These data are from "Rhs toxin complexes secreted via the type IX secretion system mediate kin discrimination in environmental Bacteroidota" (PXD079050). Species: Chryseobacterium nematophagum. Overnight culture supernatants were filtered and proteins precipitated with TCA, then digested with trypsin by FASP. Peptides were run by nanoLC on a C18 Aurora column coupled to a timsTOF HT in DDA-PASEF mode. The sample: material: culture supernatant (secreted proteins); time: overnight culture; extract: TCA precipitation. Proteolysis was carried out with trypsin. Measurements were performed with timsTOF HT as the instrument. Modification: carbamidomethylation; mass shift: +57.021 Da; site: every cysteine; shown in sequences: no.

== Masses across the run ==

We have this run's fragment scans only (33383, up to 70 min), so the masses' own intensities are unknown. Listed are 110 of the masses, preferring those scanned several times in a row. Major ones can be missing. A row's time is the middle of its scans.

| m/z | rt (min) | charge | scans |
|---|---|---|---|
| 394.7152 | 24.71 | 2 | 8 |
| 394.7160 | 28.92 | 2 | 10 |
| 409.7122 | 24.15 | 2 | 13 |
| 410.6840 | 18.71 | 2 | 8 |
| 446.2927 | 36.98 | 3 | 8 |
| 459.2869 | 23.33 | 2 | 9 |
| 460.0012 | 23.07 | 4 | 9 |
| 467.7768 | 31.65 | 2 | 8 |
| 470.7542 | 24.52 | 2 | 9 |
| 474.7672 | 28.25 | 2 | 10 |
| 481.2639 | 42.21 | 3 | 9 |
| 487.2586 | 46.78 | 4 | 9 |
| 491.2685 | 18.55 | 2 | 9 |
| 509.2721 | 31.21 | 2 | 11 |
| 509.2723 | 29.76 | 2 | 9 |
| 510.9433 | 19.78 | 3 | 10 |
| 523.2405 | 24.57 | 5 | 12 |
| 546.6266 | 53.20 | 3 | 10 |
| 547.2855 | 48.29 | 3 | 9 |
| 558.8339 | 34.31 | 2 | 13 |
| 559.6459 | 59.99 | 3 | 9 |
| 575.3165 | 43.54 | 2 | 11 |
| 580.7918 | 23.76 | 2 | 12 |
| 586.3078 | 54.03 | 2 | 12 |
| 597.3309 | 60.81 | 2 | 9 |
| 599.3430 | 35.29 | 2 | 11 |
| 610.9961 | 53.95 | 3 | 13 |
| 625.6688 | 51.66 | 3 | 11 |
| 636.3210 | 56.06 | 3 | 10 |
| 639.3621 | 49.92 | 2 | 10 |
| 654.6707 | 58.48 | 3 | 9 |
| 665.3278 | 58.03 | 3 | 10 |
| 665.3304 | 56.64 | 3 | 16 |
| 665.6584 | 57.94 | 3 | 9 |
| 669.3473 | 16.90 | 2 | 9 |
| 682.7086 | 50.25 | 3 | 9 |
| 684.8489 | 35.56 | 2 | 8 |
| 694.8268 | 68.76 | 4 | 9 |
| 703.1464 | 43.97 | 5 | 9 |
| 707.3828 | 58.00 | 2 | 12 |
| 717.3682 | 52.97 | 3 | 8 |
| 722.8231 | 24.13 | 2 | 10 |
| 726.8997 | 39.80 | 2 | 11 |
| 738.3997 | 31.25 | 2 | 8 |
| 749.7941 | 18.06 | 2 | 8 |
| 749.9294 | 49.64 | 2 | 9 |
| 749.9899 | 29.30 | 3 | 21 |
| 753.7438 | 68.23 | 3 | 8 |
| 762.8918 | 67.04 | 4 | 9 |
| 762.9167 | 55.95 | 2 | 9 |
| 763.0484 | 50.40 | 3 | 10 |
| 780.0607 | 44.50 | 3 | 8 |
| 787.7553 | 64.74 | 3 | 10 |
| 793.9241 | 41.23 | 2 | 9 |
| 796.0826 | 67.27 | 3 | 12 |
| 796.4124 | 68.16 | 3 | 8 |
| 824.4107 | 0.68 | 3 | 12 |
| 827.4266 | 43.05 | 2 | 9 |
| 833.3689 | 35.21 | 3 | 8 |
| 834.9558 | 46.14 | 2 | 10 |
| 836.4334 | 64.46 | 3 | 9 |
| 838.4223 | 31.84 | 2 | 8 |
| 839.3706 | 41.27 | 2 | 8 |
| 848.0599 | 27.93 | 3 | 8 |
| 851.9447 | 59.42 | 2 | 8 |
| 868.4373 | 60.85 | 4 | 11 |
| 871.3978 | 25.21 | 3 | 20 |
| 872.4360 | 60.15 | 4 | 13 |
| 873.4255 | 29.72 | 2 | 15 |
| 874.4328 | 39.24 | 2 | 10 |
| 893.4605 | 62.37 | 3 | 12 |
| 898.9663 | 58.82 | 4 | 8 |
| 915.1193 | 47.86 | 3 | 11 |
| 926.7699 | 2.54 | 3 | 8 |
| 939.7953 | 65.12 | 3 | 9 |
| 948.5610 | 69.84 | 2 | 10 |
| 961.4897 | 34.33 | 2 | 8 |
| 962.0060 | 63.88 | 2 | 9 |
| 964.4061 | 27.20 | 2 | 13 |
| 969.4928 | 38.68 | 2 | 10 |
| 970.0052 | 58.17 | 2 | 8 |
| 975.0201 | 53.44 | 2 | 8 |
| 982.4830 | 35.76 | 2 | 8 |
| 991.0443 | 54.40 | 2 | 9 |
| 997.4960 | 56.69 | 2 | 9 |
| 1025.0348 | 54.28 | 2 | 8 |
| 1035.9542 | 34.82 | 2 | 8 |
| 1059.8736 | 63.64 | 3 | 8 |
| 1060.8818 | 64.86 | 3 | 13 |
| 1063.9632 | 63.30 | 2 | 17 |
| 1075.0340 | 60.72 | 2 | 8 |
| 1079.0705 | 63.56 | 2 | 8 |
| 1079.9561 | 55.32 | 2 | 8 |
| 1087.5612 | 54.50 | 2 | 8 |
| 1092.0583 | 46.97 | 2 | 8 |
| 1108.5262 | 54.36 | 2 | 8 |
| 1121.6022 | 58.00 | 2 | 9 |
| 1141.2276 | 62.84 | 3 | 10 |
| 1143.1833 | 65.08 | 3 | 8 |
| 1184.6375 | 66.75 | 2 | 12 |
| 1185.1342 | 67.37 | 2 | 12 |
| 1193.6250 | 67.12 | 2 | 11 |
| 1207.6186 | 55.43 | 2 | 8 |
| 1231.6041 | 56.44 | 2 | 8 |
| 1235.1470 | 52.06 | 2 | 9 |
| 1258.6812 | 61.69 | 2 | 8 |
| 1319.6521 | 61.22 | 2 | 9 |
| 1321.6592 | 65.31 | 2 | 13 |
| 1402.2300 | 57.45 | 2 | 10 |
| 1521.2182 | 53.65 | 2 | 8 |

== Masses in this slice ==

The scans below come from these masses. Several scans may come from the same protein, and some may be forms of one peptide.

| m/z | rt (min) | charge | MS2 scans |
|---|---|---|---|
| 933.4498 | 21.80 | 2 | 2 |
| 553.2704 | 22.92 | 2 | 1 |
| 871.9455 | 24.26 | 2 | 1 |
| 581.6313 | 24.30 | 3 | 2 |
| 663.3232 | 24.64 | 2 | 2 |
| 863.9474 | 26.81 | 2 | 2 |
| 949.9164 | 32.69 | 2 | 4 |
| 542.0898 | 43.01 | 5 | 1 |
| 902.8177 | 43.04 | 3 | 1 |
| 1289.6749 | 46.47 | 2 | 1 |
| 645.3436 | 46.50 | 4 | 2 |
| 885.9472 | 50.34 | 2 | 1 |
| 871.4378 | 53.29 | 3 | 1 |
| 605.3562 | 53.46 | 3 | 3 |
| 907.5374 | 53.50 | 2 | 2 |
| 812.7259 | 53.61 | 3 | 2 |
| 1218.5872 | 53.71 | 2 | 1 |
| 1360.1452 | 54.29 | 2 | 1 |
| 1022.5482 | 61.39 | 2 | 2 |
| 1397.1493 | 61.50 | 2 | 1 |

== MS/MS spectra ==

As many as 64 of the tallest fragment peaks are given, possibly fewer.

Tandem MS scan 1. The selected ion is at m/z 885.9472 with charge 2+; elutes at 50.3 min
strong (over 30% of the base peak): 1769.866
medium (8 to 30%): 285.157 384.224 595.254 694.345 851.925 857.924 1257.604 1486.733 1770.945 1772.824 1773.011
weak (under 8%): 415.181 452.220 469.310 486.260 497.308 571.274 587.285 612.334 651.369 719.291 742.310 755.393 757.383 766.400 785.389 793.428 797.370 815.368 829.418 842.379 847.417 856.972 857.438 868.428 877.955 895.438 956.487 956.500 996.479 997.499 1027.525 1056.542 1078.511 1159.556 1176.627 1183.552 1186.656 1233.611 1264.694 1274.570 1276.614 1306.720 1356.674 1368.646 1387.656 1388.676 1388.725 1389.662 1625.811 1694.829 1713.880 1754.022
Proposed peptide: NGIVLDYTEDIVEYK
Match confidence: 99%
Source protein: glycine dehydrogenase (aminomethyl-transferring) (gcvP, A0A3M7TGG4)
Fragment annotation:
651.369 y5
766.400 y6
895.438 y7
996.479 y8
1159.556 y9
1274.570 y10
1387.656 y11
694.345 y11^2
1486.733 y12
285.157 b3
384.224 b4
497.308 b5
612.334 b6
1233.611 b11
571.274 y9-H2O^2
757.383 b7-H2O
469.310 a5
Another precursor seems to contribute: DLGEVTEAYVEIYNR, 2+, precursor 885.93. Ions: b4 415.181, y7 956.487, y8 1027.525, y10 1257.604, y11 1356.674

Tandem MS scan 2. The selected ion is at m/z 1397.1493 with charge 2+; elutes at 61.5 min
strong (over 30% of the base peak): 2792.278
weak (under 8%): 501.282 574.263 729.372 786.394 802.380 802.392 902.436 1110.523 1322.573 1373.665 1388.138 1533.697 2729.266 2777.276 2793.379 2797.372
Proposed peptide: not identified

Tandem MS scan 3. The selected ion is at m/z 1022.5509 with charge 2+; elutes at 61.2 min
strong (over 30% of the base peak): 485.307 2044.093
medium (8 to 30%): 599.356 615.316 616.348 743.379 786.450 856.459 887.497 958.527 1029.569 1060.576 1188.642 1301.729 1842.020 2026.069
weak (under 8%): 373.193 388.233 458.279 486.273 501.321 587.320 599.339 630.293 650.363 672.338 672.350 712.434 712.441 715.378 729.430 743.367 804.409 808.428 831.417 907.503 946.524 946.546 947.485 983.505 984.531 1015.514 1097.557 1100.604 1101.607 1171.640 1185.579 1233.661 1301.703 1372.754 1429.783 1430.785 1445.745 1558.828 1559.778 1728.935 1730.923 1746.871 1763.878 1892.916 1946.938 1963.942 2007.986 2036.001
Proposed peptide: AMLGLEGALQNSFLNPLQK
Match confidence: 99%
Source protein: Carboxymuconolactone decarboxylase family protein (D1632_15040, A0A3M7LA27)
Fragment annotation:
485.307 y4
599.356 y5
712.434 y6
946.546 y8
1060.576 y9
1188.642 y10
1301.729 y11
1372.754 y12
1429.783 y13
1558.828 y14
1728.935 y16
1842.020 y17
373.193 b4
486.273 b5
615.316 b6
672.338 b7
743.379 b8
856.459 b9
984.531 b10
1185.579 b12
1445.745 b14
1559.778 b15
458.279 a5
587.320 a6
715.378 a8
2044.093 p
1430.785 y13 13C

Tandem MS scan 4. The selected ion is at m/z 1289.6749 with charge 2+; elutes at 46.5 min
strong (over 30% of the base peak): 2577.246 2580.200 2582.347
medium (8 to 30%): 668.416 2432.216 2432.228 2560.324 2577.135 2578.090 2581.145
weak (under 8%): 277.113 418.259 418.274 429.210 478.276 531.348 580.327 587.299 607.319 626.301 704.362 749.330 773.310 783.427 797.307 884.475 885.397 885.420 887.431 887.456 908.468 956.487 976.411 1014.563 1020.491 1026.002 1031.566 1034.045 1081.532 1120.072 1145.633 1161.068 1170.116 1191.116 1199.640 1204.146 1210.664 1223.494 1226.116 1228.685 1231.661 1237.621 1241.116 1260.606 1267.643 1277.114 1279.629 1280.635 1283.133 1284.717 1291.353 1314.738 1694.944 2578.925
Proposed peptide: VIQHEYDHIEGILFTDHLSALK
Match confidence: 90%
Source protein: Peptide deformylase (def, A0A3M7LC50)
Fragment annotation:
418.259 y4
531.348 y5
668.416 y6
783.427 y7
884.475 y8
1031.566 y9
1314.738 y12
478.276 b4
607.319 b5
885.420 b7
2432.228 b21

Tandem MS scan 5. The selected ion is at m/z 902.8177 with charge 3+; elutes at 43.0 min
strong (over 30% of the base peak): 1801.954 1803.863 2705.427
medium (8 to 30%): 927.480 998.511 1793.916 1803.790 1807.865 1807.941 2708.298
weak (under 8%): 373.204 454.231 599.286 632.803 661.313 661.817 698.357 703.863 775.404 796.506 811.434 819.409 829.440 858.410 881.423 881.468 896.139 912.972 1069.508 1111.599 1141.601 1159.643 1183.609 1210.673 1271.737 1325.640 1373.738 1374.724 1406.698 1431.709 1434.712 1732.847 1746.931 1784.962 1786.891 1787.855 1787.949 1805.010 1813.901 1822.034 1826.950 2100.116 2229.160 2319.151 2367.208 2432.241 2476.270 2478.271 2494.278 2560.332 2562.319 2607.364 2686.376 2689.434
Compared with scan 4, this peptide measures about 128.10 Da heavier. Shared peaks include scan 4's b21. Moved by the same mass: scan 4's y6 to 796.506 (y7 here), y9 to 1159.643 (y10 here).
Proposed peptide: VIQHEYDHIEGILFTDHLSALKK
Match confidence: 90%
Source protein: Peptide deformylase (def, A0A3M7LC50)
Fragment annotation:
796.506 y7
1159.643 y10
1822.034 y16
2100.116 y18
2229.160 y19
1183.609 y20^2
2494.278 y21
2607.364 y22
632.803 b10^2
661.313 b11^2
1434.712 b12
2319.151 b20
2432.241 b21
2560.332 b22
1805.010 y16-NH3
2476.270 y21-H2O
661.817 b11^2 13C

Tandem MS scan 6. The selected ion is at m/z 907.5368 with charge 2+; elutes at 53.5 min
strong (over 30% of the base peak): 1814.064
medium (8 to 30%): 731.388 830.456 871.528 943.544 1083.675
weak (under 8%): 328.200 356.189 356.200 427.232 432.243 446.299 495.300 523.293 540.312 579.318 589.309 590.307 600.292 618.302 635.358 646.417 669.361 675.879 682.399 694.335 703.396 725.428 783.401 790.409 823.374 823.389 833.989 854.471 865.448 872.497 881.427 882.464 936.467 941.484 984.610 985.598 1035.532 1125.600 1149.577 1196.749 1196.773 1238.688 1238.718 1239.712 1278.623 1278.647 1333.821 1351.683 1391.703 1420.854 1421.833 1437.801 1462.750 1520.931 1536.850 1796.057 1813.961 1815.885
Proposed peptide: FFVSHLVLPQTVSVLK
Match confidence: 99%
Source protein: glycine dehydrogenase (aminomethyl-transferring) (gcvP, A0A3M7TGG4)
Fragment annotation:
446.299 y4
646.417 y6
871.528 y8
984.610 y9
1083.675 y10
1196.773 y11
1333.821 y12
1420.854 y13
833.989 y15^2
618.302 b5
731.388 b6
830.456 b7
943.544 b8
635.358 b11^2
600.292 b5-H2O
675.879 b12-H2O^2
1437.801 b13-H2O
1536.850 b14-H2O
590.307 a5
703.396 a6
1814.064 p

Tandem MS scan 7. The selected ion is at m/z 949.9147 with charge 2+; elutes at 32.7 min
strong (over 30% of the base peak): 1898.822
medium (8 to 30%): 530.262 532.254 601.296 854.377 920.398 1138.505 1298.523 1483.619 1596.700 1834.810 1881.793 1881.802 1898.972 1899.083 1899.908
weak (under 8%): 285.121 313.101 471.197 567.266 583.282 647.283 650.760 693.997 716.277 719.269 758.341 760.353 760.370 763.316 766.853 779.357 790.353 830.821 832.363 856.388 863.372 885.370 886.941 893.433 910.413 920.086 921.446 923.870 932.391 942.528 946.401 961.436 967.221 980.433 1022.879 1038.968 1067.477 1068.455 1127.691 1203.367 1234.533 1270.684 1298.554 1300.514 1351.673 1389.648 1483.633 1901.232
Proposed peptide: SSQINACAFCLDM(ox)HTK
Match confidence: 99%
Source protein: Carboxymuconolactone decarboxylase family protein (D1632_15040, A0A3M7LA27)
Fragment annotation:
532.254 y4
647.283 y5
760.370 y6
920.398 y7
1067.477 y8
1138.505 y9
1298.523 y10
1483.619 y12
1596.700 y13
530.262 b5
601.296 b6
832.363 b8
854.377 y14-NH3^2
285.121 b3-H2O
583.282 b6-H2O
1234.533 b11-H2O
1898.822 p

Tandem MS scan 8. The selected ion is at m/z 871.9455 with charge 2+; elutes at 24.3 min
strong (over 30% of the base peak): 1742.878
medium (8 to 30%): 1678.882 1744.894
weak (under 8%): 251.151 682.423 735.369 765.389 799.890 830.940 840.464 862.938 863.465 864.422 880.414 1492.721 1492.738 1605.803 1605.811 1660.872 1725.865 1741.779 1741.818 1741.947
Proposed peptide: HISINEADKQAM(ox)LEK
Match confidence: 90%
Source protein: glycine dehydrogenase (aminomethyl-transferring) (gcvP, A0A3M7TGG4)
Fragment annotation:
735.369 y6
863.465 y7
1492.738 y13
1605.811 y14
251.151 b2
765.389 b7
880.414 b8
862.938 p-H2O^2
1742.878 p

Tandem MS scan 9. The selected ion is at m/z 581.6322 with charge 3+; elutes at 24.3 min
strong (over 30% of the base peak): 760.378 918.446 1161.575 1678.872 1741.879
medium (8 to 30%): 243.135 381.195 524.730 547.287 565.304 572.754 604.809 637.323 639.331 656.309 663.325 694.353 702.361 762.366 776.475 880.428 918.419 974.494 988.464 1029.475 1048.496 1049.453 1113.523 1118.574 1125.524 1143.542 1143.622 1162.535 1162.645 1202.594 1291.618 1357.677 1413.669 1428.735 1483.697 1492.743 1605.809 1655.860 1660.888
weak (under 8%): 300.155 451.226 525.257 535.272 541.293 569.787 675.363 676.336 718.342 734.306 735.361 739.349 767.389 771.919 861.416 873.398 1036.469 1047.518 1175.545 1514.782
The same neutral mass as scan 8, at another charge and at about the same time. The peaks in common include scan 8's b8, y6, y13 and y14.
Proposed peptide: HISINEADKQAM(ox)LEK
Match confidence: 90%
Source protein: glycine dehydrogenase (aminomethyl-transferring) (gcvP, A0A3M7TGG4)
Fragment annotation:
735.361 y6
1492.743 y13
1605.809 y14
565.304 b5
694.353 b6
880.428 b8
718.342 y6-NH3
1428.735 y13-CH4SO
676.336 b6-H2O
1118.574 b10-H2O

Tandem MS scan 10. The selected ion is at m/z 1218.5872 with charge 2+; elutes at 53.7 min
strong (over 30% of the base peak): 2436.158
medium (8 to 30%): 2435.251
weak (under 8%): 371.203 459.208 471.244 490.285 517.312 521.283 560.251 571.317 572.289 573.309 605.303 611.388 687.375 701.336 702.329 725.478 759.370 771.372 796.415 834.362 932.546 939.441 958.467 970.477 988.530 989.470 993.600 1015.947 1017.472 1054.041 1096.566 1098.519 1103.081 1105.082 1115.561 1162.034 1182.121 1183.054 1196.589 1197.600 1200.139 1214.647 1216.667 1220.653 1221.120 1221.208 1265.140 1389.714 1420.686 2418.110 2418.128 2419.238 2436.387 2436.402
Proposed peptide: LETDLEISDPLSEYEMLSHSK
Match confidence: 90%
Source protein: glycine dehydrogenase (aminomethyl-transferring) (gcvP, A0A3M7TGG4)
Fragment annotation:
371.203 y3
571.317 y5
1420.686 y12
989.470 y17^2
1162.034 y20^2
459.208 b4
572.289 b5
701.336 b6
702.329 y12-NH3^2
796.415 b7-H2O
2436.158 p

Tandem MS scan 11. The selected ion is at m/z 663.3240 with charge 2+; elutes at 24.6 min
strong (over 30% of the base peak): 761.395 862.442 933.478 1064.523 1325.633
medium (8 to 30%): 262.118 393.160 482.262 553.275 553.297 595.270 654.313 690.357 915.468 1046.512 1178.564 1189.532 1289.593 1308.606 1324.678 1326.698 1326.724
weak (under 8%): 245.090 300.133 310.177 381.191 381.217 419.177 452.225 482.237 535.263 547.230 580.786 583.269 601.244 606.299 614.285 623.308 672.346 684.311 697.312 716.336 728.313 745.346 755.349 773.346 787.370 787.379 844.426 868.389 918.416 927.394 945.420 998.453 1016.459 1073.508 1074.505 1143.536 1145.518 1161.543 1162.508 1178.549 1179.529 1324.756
Proposed peptide: FNMATAHATAYK
Match confidence: 99%
Source protein: Carboxymuconolactone decarboxylase family protein (D1632_15040, A0A3M7LA27)
Fragment annotation:
310.177 y2
381.217 y3
482.262 y4
553.297 y5
690.357 y6
761.395 y7
862.442 y8
933.478 y9
1064.523 y10
1178.564 y11
262.118 b2
393.160 b3
773.346 b7
945.420 b9
1016.459 b10
1179.529 b11
672.346 y6-H2O
844.426 y8-H2O
915.468 y9-H2O
1046.512 y10-H2O
1161.543 y11-NH3
580.786 y11-H2O^2
245.090 b2-NH3
547.230 b5-H2O
998.453 b10-H2O
1162.508 b11-NH3
745.346 a7
654.313 p-H2O^2
1325.633 p
381.191 int(ATAH)

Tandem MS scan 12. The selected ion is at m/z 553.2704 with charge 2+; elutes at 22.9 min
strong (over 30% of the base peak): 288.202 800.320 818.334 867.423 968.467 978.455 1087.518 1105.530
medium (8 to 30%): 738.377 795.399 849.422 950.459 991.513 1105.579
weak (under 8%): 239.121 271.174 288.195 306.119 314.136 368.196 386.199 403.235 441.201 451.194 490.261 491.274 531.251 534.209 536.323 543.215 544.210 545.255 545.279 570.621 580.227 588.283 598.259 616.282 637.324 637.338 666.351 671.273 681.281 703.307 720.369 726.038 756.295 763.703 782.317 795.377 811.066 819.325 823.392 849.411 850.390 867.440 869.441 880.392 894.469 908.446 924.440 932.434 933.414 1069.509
Proposed peptide: HTETFSDIR
Match confidence: 99%
Source protein: Peptide deformylase (def, A0A3M7LC50)
Fragment annotation:
288.202 y2
403.235 y3
490.261 y4
637.324 y5
738.377 y6
867.423 y7
968.467 y8
616.282 b5
703.307 b6
818.334 b7
271.174 y2-NH3
386.199 y3-NH3
720.369 y6-H2O
849.411 y7-H2O
850.390 y7-NH3
950.459 y8-H2O
451.194 b4-H2O
598.259 b5-H2O
800.320 b7-H2O
1105.530 p

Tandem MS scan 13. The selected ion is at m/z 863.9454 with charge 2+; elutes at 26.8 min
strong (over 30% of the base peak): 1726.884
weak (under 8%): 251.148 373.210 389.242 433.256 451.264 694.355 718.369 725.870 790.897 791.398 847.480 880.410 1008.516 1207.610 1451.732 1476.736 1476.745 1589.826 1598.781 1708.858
Against scan 9, this peptide measures about 16.00 Da lighter. Recurring here: that scan's b6 and b8. Moved by the same mass: that scan's y13 to 1476.736, y14 to 1589.826.
Proposed peptide: HISINEADKQAMLEK
Match confidence: 90%
Source protein: glycine dehydrogenase (aminomethyl-transferring) (gcvP, A0A3M7TGG4)
Fragment annotation:
389.242 y3
847.480 y7
1476.736 y13
1589.826 y14
251.148 b2
451.264 b4
694.355 b6
880.410 b8
1008.516 b9
1207.610 b11
1451.732 b13
790.897 b14^2
433.256 b4-H2O
1726.884 p
791.398 b14^2 13C

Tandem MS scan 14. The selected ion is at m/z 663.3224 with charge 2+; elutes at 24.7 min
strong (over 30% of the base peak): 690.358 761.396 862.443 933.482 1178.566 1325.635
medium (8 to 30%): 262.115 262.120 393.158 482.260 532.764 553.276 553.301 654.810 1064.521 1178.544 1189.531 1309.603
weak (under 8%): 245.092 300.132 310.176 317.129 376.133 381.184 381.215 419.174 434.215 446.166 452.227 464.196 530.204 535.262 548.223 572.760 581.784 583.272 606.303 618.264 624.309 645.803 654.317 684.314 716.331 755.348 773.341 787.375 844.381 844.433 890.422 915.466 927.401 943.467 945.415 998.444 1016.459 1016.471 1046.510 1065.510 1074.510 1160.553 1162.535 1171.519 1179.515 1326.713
The same precursor as scan 11 and at about the same time. Shared peaks include scan 11's y4, y5, y6, y7, y8, y9, y10 and y11.
Proposed peptide: FNMATAHATAYK
Match confidence: 99%
Source protein: Carboxymuconolactone decarboxylase family protein (D1632_15040, A0A3M7LA27)
Fragment annotation:
310.176 y2
381.215 y3
482.260 y4
553.301 y5
690.358 y6
761.396 y7
862.443 y8
933.482 y9
1064.521 y10
532.764 y10^2
1178.566 y11
262.120 b2
393.158 b3
464.196 b4
773.341 b7
844.381 b8
945.415 b9
1016.459 b10
1179.515 b11
844.433 y8-H2O
915.466 y9-H2O
1046.510 y10-H2O
1160.553 y11-H2O
245.092 b2-NH3
376.133 b3-NH3
548.223 b5-NH3
618.264 b6-H2O
998.444 b10-H2O
654.317 p-H2O^2
654.810 p-NH3^2
1325.635 p
317.129 int(NMA)

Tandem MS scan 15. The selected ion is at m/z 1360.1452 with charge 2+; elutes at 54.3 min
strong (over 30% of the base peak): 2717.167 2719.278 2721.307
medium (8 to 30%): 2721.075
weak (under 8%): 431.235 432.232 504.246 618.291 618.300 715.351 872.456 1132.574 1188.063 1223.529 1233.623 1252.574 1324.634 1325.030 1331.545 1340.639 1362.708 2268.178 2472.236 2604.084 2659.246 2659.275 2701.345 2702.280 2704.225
Proposed peptide: NIFENPSWYTAYTPYQAEIAQGR
Match confidence: 90%
Source protein: glycine dehydrogenase (aminomethyl-transferring) (gcvP, A0A3M7TGG4)
Fragment annotation:
431.235 y4
872.456 y8
1132.574 y10
1233.623 y11
504.246 b4
618.291 b5
715.351 b6
1252.574 b10
2719.278 p

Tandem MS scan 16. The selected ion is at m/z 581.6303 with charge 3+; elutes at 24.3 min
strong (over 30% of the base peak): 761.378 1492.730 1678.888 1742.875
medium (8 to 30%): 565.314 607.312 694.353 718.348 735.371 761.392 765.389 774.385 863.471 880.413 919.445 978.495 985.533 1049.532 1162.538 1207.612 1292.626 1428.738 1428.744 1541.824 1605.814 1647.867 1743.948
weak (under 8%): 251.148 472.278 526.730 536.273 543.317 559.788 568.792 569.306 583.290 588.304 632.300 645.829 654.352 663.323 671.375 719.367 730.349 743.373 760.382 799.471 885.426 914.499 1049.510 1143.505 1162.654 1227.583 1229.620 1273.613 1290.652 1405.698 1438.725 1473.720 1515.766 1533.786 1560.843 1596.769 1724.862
The same precursor as scan 9 and at about the same time. The peaks in common include that scan's b5, b6, b8, y6, y13 and y14.
Proposed peptide: HISINEADKQAM(ox)LEK
Match confidence: 99%
Source protein: glycine dehydrogenase (aminomethyl-transferring) (gcvP, A0A3M7TGG4)
Fragment annotation:
536.273 y4
607.312 y5
735.371 y6
863.471 y7
978.495 y8
1049.532 y9
1292.626 y11
1405.698 y12
1492.730 y13
1605.814 y14
251.148 b2
565.314 b5
694.353 b6
765.389 b7
880.413 b8
568.792 b10^2
1207.612 b11
1596.769 b14
472.278 y4-CH4SO
543.317 y5-CH4SO
671.375 y6-CH4SO
718.348 y6-NH3
799.471 y7-CH4SO
914.499 y8-CH4SO
985.533 y9-CH4SO
1428.738 y13-CH4SO
1541.824 y14-CH4SO
559.788 b10-H2O^2
1290.652 b12-CH4SO
1742.875 p

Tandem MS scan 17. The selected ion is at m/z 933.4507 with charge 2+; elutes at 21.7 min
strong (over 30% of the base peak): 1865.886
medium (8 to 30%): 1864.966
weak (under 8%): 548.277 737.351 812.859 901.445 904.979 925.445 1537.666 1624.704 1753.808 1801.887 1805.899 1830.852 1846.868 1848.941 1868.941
Proposed peptide: LKSPATM(ox)GADCAVGTSQR
Match confidence: 60%
Alternative assignments: none of these, probability 40%
Source protein: glycine dehydrogenase (aminomethyl-transferring) (gcvP, A0A3M7TGG4), if the peptide is right
Fragment annotation:
548.277 y5
1537.666 y15
1624.704 y16
812.859 y16^2
901.445 p-CH4SO^2
1865.886 p

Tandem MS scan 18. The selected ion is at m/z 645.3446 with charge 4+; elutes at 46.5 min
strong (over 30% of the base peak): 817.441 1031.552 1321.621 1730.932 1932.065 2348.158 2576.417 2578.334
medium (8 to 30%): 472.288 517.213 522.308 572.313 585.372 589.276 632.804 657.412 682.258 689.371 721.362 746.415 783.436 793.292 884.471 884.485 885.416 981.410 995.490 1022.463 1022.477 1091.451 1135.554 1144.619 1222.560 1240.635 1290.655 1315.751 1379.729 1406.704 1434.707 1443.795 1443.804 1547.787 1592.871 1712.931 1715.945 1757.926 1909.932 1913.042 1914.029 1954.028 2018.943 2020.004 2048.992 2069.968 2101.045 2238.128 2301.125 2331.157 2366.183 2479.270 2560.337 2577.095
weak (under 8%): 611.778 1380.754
Same neutral mass as scan 4, in a different charge state and at about the same time. Recurring here: that scan's b7, y7, y8 and y9.
Proposed peptide: VIQHEYDHIEGILFTDHLSALK
Match confidence: 99%
Source protein: Peptide deformylase (def, A0A3M7LC50)
Fragment annotation:
783.436 y7
884.485 y8
1031.552 y9
1443.795 y13
2101.045 y18
2238.128 y19
2366.183 y20
2479.270 y21
885.416 b7
1022.463 b8
1135.554 b9
632.804 b10^2
1321.621 b11
1434.707 b12
1547.787 b13
1954.028 y17-H2O
2348.158 y20-H2O
2301.125 b20-H2O
1406.704 a12
2578.334 p

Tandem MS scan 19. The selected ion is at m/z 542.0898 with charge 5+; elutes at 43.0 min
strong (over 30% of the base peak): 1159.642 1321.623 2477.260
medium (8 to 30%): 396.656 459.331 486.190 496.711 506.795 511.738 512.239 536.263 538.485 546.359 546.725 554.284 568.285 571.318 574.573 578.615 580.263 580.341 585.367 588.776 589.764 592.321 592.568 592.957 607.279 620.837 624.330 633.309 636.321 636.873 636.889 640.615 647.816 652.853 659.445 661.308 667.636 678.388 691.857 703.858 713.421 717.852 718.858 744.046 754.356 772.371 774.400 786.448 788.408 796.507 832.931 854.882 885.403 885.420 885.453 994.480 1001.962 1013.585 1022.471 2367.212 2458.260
The same neutral mass as scan 5, in a different charge state and at about the same time. Recurring here: scan 5's b11^2, y7 and y10.
Proposed peptide: VIQHEYDHIEGILFTDHLSALKK
Match confidence: 99%
Source protein: Peptide deformylase (def, A0A3M7LC50)
Fragment annotation:
459.331 y4
546.359 y5
659.445 y6
796.507 y7
506.795 y9^2
1159.642 y10
636.873 y11^2
786.448 y14^2
885.403 b7
1022.471 b8
511.738 b8^2
568.285 b9^2
1321.623 b11
661.308 b11^2
717.852 b12^2
774.400 b13^2
571.318 y10-H2O^2
713.421 y13-NH3^2
2477.260 y21-NH3
994.480 a8
538.485 p-H2O^5
512.239 b8^2 13C

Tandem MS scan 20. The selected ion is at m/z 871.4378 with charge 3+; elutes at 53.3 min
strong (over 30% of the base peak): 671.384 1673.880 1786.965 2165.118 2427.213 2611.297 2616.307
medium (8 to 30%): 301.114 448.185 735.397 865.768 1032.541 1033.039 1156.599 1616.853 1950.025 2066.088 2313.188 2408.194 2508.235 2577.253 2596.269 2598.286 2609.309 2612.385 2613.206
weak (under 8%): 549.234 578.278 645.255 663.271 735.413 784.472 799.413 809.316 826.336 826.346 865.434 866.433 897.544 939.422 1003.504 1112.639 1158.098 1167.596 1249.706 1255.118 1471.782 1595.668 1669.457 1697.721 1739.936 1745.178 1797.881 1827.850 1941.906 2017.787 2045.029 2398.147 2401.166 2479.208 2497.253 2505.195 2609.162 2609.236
Proposed peptide: NADFTNYIGFGYHNTLLPSAIQR
Match confidence: 99%
Source protein: glycine dehydrogenase (aminomethyl-transferring) (gcvP, A0A3M7TGG4)
Fragment annotation:
671.384 y6
784.472 y7
897.544 y8
1112.639 y10
1249.706 y11
735.397 y13^2
1616.853 y14
1673.880 y15
1786.965 y16
1950.025 y17
1032.541 y18^2
2165.118 y19
1156.599 y20^2
2427.213 y21
301.114 b3
448.185 b4
549.234 b5
663.271 b6
826.336 b7
939.422 b8
1941.906 b17
645.255 b6-H2O
809.316 b7-NH3
1697.721 b15-H2O
865.434 p-H2O^3
865.768 p-NH3^3
1033.039 y18^2 13C

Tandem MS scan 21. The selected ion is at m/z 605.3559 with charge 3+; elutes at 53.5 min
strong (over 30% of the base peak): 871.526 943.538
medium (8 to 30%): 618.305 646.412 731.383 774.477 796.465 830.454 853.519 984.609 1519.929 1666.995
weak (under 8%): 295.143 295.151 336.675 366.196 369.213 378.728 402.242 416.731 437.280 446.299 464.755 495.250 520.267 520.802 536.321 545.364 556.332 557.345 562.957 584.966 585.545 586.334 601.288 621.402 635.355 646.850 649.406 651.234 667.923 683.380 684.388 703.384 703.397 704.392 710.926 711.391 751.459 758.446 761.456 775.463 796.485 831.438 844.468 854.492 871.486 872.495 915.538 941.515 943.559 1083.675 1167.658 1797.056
Same neutral mass as scan 6, at another charge and at about the same time. Recurring here: scan 6's b7, b8, b11^2, y4, y6, y8, y9 and y10.
Proposed peptide: FFVSHLVLPQTVSVLK
Match confidence: 99%
Source protein: glycine dehydrogenase (aminomethyl-transferring) (gcvP, A0A3M7TGG4)
Fragment annotation:
446.299 y4
545.364 y5
646.412 y6
774.477 y7
871.526 y8
984.609 y9
1083.675 y10
710.926 y13^2
1519.929 y14
1666.995 y15
556.332 y15^3
295.143 b2
618.305 b5
731.383 b6
366.196 b6^2
830.454 b7
943.538 b8
520.802 b9^2
635.355 b11^2
378.728 y7-H2O^2
853.519 y8-H2O
854.492 y8-NH3
751.459 y14-H2O^2
915.538 a8

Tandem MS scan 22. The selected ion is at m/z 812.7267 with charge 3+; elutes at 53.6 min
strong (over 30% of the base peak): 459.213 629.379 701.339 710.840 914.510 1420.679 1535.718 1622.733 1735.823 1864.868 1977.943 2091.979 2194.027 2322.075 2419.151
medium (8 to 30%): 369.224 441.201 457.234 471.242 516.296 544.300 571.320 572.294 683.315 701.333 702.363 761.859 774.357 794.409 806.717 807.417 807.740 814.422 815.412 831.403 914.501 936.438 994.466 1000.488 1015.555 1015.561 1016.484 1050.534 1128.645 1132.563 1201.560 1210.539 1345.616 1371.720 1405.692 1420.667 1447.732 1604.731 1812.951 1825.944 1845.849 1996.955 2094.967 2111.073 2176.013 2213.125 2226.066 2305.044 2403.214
Same neutral mass as scan 10, in a different charge state and at about the same time. Shared peaks include scan 10's b4, b5, b6, y5 and y12.
Proposed peptide: LETDLEISDPLSEYEMLSHSK
Match confidence: 99%
Source protein: glycine dehydrogenase (aminomethyl-transferring) (gcvP, A0A3M7TGG4)
Fragment annotation:
571.320 y5
702.363 y6
831.403 y7
994.466 y8
1210.539 y10
1420.679 y12
710.840 y12^2
1535.718 y13
1622.733 y14
1735.823 y15
1864.868 y16
1977.943 y17
2194.027 y19
459.213 b4
572.294 b5
701.333 b6
814.422 b7
1016.484 b9
1604.731 y14-H2O
2176.013 y19-H2O
2305.044 y20-H2O
441.201 b4-H2O
683.315 b6-H2O
544.300 a5
806.717 p-H2O^3
471.242 int(DLEI)

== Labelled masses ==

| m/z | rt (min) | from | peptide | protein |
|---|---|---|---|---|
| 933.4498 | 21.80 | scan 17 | LKSPATM(ox)GADCAVGTSQR (uncertain) | gcvP, if the peptide is right |
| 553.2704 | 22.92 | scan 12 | HTETFSDIR | def |
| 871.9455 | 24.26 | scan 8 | HISINEADKQAM(ox)LEK | gcvP |
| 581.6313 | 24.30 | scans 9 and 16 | HISINEADKQAM(ox)LEK | gcvP |
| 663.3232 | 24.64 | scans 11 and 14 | FNMATAHATAYK | Carboxymuconolactone decarboxylase family protein (A0A3M7LA27) |
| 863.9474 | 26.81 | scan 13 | HISINEADKQAMLEK | gcvP |
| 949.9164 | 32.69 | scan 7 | SSQINACAFCLDM(ox)HTK | Carboxymuconolactone decarboxylase family protein (A0A3M7LA27) |
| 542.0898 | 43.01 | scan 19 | VIQHEYDHIEGILFTDHLSALKK | def |
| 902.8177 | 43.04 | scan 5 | VIQHEYDHIEGILFTDHLSALKK | def |
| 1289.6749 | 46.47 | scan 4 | VIQHEYDHIEGILFTDHLSALK | def |
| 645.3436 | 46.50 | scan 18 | VIQHEYDHIEGILFTDHLSALK | def |
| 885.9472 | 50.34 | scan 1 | NGIVLDYTEDIVEYK | gcvP |
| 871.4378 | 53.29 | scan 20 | NADFTNYIGFGYHNTLLPSAIQR | gcvP |
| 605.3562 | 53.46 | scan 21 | FFVSHLVLPQTVSVLK | gcvP |
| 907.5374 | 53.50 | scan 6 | FFVSHLVLPQTVSVLK | gcvP |
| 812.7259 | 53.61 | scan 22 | LETDLEISDPLSEYEMLSHSK | gcvP |
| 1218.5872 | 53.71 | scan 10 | LETDLEISDPLSEYEMLSHSK | gcvP |
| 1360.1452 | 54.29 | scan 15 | NIFENPSWYTAYTPYQAEIAQGR | gcvP |
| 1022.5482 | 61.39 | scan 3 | AMLGLEGALQNSFLNPLQK | Carboxymuconolactone decarboxylase family protein (A0A3M7LA27) |
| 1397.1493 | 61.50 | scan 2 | unassigned | - |

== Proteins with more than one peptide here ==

- Scans 1, 6, 8, 9, 10, 13, 15, 16, 20, 21 and 22: 6 peptides of glycine dehydrogenase (aminomethyl-transferring) (gcvP, A0A3M7TGG4). These scans cover residues 10-24, 44-64, 70-115, 169-184 and 219-233 of its 952 residues. Scan 17 may belong here too.
- Scans 3, 7, 11 and 14: 3 peptides of Carboxymuconolactone decarboxylase family protein (D1632_15040, A0A3M7LA27). These scans cover residues 5-35 and 42-57 of its 147 residues.
- Scans 4, 5, 12, 18 and 19: 3 peptides of Peptide deformylase (def, A0A3M7LC50). These scans cover residues 132-140 and 143-165 of its 190 residues.